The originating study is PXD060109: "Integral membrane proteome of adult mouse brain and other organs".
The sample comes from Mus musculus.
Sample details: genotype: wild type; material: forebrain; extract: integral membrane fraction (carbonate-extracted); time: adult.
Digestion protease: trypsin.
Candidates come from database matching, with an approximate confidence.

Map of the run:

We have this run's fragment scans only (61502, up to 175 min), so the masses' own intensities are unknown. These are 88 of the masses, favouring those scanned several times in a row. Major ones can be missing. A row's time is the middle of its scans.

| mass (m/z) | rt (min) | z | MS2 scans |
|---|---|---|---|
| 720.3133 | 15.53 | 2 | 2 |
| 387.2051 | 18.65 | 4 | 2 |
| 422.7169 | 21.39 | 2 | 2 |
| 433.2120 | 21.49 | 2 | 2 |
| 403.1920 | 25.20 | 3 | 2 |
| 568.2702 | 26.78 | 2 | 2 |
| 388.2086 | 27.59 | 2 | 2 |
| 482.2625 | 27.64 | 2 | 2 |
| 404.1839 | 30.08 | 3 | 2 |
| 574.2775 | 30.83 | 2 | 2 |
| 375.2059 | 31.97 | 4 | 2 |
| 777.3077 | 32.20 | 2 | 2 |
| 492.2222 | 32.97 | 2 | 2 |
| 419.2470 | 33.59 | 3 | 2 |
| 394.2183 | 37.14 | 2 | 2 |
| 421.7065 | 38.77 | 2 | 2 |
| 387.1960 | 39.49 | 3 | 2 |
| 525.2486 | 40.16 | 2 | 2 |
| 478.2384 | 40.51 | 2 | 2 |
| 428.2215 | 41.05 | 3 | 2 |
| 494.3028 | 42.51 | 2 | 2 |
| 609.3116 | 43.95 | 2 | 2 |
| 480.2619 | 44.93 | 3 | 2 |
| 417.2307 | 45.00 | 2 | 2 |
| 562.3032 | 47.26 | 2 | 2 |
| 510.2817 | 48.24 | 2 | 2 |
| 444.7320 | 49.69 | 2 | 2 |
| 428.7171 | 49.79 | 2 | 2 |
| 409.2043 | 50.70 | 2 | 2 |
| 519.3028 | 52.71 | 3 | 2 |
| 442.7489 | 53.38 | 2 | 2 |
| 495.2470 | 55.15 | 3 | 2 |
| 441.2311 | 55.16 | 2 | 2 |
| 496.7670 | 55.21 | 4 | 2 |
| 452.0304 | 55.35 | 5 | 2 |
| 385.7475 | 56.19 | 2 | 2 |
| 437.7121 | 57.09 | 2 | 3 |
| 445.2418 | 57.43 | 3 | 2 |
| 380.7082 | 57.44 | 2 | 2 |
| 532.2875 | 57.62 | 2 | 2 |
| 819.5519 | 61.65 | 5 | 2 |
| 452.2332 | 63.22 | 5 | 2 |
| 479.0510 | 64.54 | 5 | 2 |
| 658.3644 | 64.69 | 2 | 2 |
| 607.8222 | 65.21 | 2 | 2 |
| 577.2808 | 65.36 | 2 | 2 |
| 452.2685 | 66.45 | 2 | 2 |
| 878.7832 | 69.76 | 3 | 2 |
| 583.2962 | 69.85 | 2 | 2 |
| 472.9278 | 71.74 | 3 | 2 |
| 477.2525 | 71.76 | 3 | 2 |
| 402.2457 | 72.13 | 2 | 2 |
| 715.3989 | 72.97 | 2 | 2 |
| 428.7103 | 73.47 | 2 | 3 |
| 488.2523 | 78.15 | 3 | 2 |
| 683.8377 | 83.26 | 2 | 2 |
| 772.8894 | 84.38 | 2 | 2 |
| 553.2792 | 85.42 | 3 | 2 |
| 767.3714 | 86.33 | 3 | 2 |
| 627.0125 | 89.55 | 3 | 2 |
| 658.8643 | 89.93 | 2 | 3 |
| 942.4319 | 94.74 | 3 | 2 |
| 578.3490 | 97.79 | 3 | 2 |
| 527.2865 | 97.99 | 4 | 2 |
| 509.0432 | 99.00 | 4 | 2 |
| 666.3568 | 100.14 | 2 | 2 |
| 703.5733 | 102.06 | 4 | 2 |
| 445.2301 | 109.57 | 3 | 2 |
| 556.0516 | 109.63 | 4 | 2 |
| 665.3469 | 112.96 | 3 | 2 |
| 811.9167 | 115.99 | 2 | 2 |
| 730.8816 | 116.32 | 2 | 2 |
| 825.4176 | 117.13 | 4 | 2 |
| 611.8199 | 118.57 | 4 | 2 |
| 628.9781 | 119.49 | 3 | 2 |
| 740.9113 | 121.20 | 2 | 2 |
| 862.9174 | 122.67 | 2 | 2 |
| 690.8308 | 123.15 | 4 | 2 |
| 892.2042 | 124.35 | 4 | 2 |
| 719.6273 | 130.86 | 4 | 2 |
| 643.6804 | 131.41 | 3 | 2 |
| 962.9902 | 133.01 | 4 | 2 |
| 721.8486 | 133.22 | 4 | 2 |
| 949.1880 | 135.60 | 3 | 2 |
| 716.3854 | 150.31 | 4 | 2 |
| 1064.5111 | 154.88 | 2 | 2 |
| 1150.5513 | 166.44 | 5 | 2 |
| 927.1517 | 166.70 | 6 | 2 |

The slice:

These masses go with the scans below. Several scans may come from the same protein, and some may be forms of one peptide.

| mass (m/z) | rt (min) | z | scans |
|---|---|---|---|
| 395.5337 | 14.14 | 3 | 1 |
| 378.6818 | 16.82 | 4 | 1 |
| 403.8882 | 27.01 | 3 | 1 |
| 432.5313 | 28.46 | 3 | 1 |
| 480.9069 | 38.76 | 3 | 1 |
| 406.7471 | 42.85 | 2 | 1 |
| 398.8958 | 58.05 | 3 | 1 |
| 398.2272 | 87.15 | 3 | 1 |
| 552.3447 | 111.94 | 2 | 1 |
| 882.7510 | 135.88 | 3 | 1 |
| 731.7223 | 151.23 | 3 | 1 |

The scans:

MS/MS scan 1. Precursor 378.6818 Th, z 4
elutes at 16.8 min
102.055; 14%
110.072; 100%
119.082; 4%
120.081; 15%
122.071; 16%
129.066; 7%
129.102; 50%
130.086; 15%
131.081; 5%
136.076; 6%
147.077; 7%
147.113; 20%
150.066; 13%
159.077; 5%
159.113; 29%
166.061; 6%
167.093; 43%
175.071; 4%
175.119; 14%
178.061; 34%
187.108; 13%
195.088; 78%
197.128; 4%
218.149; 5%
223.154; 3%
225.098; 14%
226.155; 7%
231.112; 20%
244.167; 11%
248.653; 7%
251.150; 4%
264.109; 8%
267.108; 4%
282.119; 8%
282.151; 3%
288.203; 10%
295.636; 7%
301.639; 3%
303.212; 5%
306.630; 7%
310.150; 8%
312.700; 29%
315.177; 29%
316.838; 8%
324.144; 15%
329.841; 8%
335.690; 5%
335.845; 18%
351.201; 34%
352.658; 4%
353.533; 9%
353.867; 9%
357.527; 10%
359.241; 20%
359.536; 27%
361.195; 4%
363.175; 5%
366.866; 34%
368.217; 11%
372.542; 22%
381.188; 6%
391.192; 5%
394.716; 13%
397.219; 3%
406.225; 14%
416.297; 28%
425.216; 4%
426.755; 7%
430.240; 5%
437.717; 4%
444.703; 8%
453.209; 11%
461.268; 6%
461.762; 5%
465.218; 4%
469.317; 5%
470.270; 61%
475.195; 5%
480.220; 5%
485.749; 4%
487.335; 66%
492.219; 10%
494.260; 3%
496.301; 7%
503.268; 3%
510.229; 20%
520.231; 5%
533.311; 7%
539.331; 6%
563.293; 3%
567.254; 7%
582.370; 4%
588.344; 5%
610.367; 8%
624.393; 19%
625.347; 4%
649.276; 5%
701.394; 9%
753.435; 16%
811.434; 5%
Proposed peptide: TQSPHSPKEESER - fairly confident
Marked peaks:
  102.055 imm(E)
  110.072 imm(H)
  175.119 y1
  391.192 y3
  437.717 y7(2+)
  520.231 y4
  649.276 y5
Looks chimeric with: GHSVEHALRK, 3+, precursor 378.54. Ions: y1 147.113, b2 195.088, b3 282.119, y2 303.212, b4 381.188, y3 416.297, y4 487.335, b5 510.229, y5 624.393, y6 753.435

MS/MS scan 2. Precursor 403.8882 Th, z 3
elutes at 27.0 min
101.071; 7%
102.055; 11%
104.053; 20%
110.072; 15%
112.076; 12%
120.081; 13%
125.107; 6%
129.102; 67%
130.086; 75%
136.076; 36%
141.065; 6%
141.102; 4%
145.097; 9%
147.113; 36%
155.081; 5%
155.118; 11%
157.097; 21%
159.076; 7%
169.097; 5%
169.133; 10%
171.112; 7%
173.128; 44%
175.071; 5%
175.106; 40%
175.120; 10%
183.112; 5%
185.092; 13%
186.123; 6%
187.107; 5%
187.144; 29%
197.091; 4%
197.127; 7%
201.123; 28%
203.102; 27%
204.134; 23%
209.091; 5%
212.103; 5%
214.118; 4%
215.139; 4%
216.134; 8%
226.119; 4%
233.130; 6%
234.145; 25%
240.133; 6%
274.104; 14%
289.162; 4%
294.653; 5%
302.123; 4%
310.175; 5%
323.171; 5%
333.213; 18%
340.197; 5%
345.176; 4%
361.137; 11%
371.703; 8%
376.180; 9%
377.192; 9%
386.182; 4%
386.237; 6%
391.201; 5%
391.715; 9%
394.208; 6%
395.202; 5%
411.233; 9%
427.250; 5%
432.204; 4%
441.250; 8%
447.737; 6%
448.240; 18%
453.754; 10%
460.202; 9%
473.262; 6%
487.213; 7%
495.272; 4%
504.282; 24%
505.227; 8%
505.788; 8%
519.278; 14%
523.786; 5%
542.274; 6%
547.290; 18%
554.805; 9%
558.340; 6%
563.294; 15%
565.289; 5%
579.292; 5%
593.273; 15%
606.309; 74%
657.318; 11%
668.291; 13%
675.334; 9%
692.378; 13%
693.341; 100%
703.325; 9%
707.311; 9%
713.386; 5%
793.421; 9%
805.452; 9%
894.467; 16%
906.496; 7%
Proposed peptide: TTLIVKDC[+47.9847]IR - doubtful; LFSGVLMDLSK - doubtful
More than one sequence is compatible with the scan.
Marked peaks under the best match:
  175.106 a2
  175.120 y1
  185.092 b2-H2O
  203.102 b2
  386.237 b7(2+)
  391.201 y6(2+)
  447.737 y7(2+)
  495.272 y8-H2O(2+)
  504.282 y8(2+)
  554.805 y9(2+)
  894.467 y7

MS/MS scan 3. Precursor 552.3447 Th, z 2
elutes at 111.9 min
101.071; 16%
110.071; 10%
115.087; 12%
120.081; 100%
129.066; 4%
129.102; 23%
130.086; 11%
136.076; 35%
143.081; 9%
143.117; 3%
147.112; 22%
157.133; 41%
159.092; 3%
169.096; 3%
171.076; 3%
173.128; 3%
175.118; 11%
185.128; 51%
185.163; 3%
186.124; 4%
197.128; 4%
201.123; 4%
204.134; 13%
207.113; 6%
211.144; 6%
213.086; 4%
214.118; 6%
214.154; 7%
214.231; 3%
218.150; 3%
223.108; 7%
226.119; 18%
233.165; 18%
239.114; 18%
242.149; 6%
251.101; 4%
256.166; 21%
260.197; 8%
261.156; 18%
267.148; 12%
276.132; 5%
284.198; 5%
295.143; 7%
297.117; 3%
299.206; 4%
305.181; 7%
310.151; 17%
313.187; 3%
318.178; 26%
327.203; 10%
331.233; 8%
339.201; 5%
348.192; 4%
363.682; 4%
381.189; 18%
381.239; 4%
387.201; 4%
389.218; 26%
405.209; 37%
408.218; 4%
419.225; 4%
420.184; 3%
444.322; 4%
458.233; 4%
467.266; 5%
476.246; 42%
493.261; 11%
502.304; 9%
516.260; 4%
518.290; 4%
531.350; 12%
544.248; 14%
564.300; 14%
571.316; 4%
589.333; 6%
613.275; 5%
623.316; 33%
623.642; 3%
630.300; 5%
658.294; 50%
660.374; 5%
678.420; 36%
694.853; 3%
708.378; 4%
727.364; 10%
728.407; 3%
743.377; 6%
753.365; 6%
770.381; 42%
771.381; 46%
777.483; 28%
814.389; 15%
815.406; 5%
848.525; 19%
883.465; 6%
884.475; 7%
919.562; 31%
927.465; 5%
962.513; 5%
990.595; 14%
Proposed peptide: LAAAVFSLAIK - confident
Marked peaks:
  120.081 imm(F)
  129.102 y1-H2O
  130.086 y1-NH3
  147.112 y1
  157.133 a2
  185.128 b2
  214.118 internal-AAA
  242.149 internal-AAV
  256.166 b3
  260.197 y2
  299.206 a4
  313.187 internal-AAAV
  327.203 b4
  331.233 y3
  348.192 internal-FSL
  389.218 internal-AAVF
  444.322 y4
  531.350 y5
  660.374 b7
  678.420 y6
  777.483 y7
  848.525 y8
  919.562 y9
  990.595 y10

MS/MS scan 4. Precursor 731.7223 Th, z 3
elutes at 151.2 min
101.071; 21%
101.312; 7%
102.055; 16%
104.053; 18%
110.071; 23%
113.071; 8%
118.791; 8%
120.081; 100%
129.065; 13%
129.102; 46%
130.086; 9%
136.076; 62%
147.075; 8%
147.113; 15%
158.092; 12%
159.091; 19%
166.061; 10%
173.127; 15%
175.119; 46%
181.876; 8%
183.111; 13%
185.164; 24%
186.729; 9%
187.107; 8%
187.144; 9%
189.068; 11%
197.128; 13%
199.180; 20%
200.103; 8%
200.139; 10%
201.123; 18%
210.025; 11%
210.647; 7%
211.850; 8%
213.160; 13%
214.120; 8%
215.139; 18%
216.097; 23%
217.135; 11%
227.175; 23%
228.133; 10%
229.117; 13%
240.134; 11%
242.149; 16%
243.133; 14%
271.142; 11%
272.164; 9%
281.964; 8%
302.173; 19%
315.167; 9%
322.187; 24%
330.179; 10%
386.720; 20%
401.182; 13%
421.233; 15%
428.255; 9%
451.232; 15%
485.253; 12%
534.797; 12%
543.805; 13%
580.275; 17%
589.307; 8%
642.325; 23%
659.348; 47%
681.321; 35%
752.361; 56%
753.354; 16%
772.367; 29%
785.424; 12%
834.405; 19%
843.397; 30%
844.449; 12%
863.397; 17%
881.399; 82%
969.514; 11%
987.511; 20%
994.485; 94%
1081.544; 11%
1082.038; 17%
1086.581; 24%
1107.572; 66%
Proposed peptide: QAAFQLISQVILEATEEFR - confident
Marked peaks:
  101.071 a1
  102.055 imm(E)
  120.081 imm(F)
  158.092 y1-NH3
  173.127 internal-IS-CO
  175.119 y1
  183.111 internal-IS-H2O
  185.164 internal-VI-CO
  199.180 internal-LI-CO
  200.103 b2
  200.139 internal-QV-CO
  201.123 internal-IS
  213.160 internal-VI
  215.139 internal-LE-CO
  216.097 internal-SQ
  227.175 internal-LI
  228.133 internal-QV
  242.149 internal-QL
  243.133 internal-LE
  271.142 b3
  315.167 internal-SQV
  322.187 y2
  401.182 b4-NH3
  451.232 y3
  580.275 y4
  642.325 b6-NH3
  659.348 b6
  681.321 y5
  752.361 y6
  863.397 y7-H2O
  881.399 y7
  969.514 b9-H2O
  987.511 b9
  994.485 y8
  1086.581 b10
  1107.572 y9

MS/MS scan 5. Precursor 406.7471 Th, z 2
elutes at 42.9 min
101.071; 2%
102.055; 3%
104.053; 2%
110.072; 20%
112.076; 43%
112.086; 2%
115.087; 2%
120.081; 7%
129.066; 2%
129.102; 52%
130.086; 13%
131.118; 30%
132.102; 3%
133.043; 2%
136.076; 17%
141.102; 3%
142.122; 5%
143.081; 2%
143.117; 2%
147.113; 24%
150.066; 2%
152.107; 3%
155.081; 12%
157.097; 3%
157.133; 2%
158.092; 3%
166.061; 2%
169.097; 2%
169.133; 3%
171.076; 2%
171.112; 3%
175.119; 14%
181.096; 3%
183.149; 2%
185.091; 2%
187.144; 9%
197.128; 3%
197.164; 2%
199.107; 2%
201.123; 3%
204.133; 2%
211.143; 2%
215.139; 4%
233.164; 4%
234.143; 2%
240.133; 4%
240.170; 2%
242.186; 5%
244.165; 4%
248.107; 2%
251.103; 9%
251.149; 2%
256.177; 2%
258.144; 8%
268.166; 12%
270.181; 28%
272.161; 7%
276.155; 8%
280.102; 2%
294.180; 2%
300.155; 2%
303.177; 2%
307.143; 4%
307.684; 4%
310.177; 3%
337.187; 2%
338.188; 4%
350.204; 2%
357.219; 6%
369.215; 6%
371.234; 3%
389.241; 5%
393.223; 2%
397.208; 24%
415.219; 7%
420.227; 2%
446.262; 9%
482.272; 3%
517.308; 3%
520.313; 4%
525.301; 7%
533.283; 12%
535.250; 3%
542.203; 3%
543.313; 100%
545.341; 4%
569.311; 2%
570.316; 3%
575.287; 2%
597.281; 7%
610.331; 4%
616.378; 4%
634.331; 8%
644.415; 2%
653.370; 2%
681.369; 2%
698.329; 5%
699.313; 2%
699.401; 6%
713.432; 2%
Proposed peptide: no reliable match

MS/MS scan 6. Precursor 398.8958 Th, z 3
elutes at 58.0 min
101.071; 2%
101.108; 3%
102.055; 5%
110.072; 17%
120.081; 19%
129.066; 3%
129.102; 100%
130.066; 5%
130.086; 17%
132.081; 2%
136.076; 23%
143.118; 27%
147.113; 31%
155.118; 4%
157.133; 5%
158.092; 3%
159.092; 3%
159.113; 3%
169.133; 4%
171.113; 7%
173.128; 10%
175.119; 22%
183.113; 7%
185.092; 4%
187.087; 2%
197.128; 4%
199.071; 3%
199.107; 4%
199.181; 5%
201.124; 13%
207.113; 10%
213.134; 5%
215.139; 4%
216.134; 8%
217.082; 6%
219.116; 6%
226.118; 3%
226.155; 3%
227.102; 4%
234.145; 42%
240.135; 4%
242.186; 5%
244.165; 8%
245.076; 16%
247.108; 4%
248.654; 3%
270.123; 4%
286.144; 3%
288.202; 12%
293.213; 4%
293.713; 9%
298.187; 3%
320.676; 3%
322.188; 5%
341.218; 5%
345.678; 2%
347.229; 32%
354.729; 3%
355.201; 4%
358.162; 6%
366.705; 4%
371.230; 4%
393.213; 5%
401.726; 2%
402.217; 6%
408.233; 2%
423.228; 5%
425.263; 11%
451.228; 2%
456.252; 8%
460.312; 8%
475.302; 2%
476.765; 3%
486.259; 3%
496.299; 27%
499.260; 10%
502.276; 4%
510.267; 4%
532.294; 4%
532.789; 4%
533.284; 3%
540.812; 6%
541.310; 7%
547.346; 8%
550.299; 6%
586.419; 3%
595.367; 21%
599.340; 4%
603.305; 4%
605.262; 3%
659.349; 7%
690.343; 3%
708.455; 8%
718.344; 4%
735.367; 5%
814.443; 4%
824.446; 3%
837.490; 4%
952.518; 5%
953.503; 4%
Proposed peptide: IKEYNSLLSK - confident
Marked peaks:
  101.108 imm(K)
  102.055 imm(E)
  129.102 y1-H2O
  130.086 y1-NH3
  136.076 imm(Y)
  147.113 y1
  216.134 y2-H2O
  234.145 y2
  242.186 b2
  322.188 y6-H2O(2+)
  347.229 y3
  371.230 b3
  460.312 y4
  532.294 y9-H2O(2+)
  532.789 y9-NH3(2+)
  547.346 y5
  718.344 b6-NH3
  735.367 b6
  824.446 y7

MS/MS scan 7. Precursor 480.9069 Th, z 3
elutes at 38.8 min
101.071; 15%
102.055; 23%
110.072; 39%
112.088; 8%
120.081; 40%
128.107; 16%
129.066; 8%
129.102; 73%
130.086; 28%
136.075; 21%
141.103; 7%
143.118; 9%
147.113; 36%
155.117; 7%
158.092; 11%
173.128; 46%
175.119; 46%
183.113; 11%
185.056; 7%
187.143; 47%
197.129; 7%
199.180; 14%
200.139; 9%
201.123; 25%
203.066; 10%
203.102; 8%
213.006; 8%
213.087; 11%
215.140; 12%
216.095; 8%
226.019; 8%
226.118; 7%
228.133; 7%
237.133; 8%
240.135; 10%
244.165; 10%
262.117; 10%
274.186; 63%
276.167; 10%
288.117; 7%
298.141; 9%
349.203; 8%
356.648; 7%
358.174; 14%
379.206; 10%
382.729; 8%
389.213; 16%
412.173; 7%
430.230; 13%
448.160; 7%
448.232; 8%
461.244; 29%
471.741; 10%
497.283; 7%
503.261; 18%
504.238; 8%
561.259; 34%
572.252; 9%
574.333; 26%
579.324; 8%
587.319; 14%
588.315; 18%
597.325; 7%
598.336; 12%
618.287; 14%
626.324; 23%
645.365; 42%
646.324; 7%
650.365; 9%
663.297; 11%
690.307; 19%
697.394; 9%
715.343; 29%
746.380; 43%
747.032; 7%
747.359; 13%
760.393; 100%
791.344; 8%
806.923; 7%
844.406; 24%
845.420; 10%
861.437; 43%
Proposed peptide: LQHVTATEGDDVR - confident
Marked peaks:
  101.071 imm(Q)
  102.055 imm(E)
  110.072 imm(H)
  112.088 imm(R-NH3)
  158.092 y1-NH3
  175.119 y1
  274.186 y2
  288.117 internal-TEG
  379.206 b3
  389.213 y3
  461.244 b4-NH3
  504.238 y4
  561.259 y5
  579.324 b5
  650.365 b6
  690.307 y6
  791.344 y7

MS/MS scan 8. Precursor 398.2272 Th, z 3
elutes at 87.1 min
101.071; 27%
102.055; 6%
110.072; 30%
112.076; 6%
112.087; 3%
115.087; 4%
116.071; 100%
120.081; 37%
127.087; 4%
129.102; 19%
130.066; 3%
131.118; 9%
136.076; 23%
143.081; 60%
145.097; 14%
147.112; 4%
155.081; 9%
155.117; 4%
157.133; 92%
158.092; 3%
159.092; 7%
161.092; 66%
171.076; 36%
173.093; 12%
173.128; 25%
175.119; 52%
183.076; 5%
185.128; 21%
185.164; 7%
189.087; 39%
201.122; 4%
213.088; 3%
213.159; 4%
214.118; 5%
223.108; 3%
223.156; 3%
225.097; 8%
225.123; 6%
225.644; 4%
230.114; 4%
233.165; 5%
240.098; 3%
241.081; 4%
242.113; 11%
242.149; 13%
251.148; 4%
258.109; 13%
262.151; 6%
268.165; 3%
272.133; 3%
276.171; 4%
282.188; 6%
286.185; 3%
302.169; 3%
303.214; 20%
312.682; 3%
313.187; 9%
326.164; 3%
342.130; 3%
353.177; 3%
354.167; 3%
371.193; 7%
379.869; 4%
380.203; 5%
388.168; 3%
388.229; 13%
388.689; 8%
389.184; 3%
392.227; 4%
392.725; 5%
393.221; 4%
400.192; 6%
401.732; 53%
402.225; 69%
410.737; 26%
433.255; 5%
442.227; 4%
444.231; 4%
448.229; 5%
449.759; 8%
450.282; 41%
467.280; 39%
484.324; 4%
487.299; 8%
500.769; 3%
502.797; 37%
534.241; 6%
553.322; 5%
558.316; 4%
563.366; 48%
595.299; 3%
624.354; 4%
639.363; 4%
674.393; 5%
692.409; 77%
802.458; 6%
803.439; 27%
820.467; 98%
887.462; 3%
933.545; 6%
Proposed peptide: TSAQLFVTGIR - leaning; TSALQFVTGIR - doubtful
These differ by one swap of neighbours.
Marked peaks under the best match:
  101.071 imm(Q)
  112.087 imm(R-NH3)
  120.081 imm(F)
  158.092 y1-NH3
  161.092 a2
  171.076 b2-H2O
  175.119 y1
  189.087 b2
  242.113 b3-H2O
  313.187 internal-AQL
  392.227 parent-H2O(3+)
  467.280 y8(2+)
  502.797 y9(2+)
  674.393 y6-H2O
  692.409 y6
  887.462 b9-H2O
  933.545 y8

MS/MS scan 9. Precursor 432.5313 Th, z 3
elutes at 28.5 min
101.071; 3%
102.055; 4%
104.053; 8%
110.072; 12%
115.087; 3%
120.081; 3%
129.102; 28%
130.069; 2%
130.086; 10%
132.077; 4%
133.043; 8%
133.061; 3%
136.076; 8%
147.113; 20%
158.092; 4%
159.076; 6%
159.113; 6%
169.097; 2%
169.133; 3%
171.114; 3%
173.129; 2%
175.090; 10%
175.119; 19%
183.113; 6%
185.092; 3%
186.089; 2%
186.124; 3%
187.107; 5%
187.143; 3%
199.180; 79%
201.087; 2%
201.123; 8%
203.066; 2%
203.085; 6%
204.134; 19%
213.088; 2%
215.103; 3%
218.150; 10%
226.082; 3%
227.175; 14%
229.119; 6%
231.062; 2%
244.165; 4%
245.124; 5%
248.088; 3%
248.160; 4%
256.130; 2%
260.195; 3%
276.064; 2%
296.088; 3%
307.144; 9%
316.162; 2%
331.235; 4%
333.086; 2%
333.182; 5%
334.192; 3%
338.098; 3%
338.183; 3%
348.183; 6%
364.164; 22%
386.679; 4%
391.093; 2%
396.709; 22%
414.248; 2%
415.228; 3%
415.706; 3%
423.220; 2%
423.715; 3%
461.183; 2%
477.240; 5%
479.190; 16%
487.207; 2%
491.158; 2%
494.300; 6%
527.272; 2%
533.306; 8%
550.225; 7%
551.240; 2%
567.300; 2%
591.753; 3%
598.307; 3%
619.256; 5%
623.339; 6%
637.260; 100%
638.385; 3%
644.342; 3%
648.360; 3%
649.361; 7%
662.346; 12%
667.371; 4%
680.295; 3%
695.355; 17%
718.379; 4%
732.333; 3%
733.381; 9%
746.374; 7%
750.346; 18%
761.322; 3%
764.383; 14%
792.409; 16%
Proposed peptide: LDDC[+57.0215]PPAHTNR - confident
Marked peaks:
  110.072 imm(H)
  133.043 imm(C(cam))
  158.092 y1-NH3
  175.119 y1
  201.123 a2
  229.119 b2
  348.183 y6(2+)
  396.709 y7(2+)
  527.272 y4
  591.753 y10(2+)
  598.307 y5
  695.355 y6
  792.409 y7

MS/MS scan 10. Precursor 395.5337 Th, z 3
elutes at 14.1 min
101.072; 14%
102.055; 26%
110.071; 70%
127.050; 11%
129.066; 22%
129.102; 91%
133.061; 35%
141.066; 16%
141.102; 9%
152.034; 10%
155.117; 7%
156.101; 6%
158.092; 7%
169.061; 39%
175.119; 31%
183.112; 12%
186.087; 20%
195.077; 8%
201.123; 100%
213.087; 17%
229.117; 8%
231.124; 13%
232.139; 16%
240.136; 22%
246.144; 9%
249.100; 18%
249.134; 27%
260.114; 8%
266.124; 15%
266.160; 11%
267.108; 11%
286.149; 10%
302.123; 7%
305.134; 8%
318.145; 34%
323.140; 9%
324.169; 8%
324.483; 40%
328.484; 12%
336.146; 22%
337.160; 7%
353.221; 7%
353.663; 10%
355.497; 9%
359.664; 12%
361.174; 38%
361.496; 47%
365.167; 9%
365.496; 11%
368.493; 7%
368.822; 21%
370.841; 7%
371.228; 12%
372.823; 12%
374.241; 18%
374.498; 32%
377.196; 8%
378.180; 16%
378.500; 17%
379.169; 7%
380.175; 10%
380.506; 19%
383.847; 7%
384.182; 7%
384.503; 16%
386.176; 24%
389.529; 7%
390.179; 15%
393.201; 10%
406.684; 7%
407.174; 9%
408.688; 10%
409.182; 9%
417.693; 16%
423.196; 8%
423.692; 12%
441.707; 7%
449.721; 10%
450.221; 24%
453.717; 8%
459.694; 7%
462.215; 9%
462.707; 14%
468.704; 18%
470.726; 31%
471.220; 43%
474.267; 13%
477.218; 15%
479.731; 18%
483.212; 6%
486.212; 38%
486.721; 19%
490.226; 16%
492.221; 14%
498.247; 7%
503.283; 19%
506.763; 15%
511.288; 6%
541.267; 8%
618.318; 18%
Proposed peptide: KHEEGTEKLN - fairly confident
Marked peaks:
  102.055 imm(E)
  110.071 imm(H)
  133.061 y1
  229.117 y2-NH3
  246.144 y2
  249.134 b2-NH3
  266.160 b2
  374.241 y3
  377.196 b3-H2O
  378.180 b3-NH3
  389.529 parent-H2O(3+)
  503.283 y4

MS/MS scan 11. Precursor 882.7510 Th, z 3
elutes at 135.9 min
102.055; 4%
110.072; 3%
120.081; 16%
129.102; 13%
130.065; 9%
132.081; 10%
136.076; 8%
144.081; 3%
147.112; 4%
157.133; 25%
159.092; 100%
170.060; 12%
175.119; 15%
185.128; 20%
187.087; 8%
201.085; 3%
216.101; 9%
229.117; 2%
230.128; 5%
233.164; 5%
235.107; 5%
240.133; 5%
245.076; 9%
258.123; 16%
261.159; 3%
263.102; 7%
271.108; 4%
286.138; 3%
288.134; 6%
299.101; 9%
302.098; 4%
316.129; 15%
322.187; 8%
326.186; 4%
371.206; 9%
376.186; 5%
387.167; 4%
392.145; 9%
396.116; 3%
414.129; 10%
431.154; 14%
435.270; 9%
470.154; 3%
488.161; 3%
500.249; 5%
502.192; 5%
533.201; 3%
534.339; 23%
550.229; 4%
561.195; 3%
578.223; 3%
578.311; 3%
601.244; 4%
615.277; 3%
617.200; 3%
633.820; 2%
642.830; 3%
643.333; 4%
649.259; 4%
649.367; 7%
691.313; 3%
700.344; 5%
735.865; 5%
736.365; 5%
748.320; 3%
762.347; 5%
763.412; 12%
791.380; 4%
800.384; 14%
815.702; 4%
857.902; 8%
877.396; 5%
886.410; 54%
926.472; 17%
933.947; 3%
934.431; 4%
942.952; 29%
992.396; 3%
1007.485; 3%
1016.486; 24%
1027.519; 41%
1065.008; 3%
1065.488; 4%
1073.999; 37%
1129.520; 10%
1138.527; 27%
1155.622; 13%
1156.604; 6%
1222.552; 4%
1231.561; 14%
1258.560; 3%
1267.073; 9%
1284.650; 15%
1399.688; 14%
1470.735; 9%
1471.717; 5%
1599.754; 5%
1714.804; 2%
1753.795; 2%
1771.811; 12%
Proposed peptide: IAWEDFLGDEADEKTYNDVLFR - confident
Marked peaks:
  102.055 imm(E)
  120.081 imm(F)
  136.076 imm(Y)
  157.133 a2
  159.092 imm(W)
  175.119 y1
  185.128 b2
  201.085 internal-EA
  230.128 internal-AW-CO
  233.164 internal-FL-CO
  235.107 internal-DF-CO
  245.076 internal-ED
  258.123 internal-AW
  261.159 internal-FL
  263.102 internal-DF
  286.138 internal-LGD
  288.134 internal-WE-CO
  302.098 internal-GDE
  316.129 internal-WE
  322.187 y2
  371.206 b3
  376.186 internal-DFL
  387.167 internal-AWE
  392.145 internal-EDF
  431.154 internal-WED
  435.270 y3
  500.249 b4
  502.192 internal-AWED
  534.339 y4
  578.223 internal-WEDF
  578.311 y9(2+)
  615.277 b5
  633.820 y10-H2O(2+)
  642.830 y10(2+)
  643.333 y10(2+) M+1
  649.367 y5
  700.344 y11(2+)
  735.865 y12(2+)
  736.365 y12(2+) M+1
  762.347 b6
  763.412 y6
  791.380 y13-H2O(2+)
  800.384 y13(2+)
  857.902 y14(2+)
  877.396 y15-H2O(2+)
  886.410 y15(2+)
  926.472 y7
  933.947 y16-H2O(2+)
  934.431 y16-NH3(2+)
  942.952 y16(2+)
  1007.485 y17-H2O(2+)
  1016.486 y17(2+)
  1027.519 y8
  1065.008 y18-H2O(2+)
  1065.488 y18-NH3(2+)
  1073.999 y18(2+)
  1129.520 y19-H2O(2+)
  1138.527 y19(2+)
  1155.622 y9
  1222.552 y20-H2O(2+)
  1231.561 y20(2+)
  1258.560 y21-NH3(2+)
  1267.073 y21(2+)
  1284.650 y10
  1399.688 y11
  1470.735 y12
  1599.754 y13
  1714.804 y14
  1753.795 y15-H2O
  1771.811 y15

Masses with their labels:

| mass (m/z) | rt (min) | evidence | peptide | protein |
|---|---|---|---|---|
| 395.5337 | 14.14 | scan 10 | KHEEGTEKLN | Evi2a |
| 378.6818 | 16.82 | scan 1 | TQSPHSPKEESER | Arhgap21 |
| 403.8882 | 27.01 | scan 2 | TTLIVKDC[+47.9847]IR (only a guess) | Ttn, if the peptide is right |
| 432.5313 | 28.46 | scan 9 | LDDC[+57.0215]PPAHTNR | Arhgap21 |
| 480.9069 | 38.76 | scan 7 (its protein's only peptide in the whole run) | LQHVTATEGDDVR | Lingo3 (rests on one peptide) |
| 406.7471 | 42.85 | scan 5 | unknown | - |
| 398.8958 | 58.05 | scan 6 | IKEYNSLLSK | Arhgap21 |
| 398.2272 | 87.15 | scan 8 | TSAQLFVTGIR (uncertain) | Ttn, if the peptide is right |
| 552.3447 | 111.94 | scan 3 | LAAAVFSLAIK | Atad1 |
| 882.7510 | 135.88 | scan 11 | IAWEDFLGDEADEKTYNDVLFR | Cldnd1 |
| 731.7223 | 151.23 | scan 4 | QAAFQLISQVILEATEEFR | Akap1 |

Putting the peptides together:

- Scans 1, 6 and 9: 3 peptides of Rho GTPase-activating protein 21 (Arhgap21, Q6DFV3). These scans cover residues 1052-1061, 1088-1100 and 1143-1153 of its 1945 residues.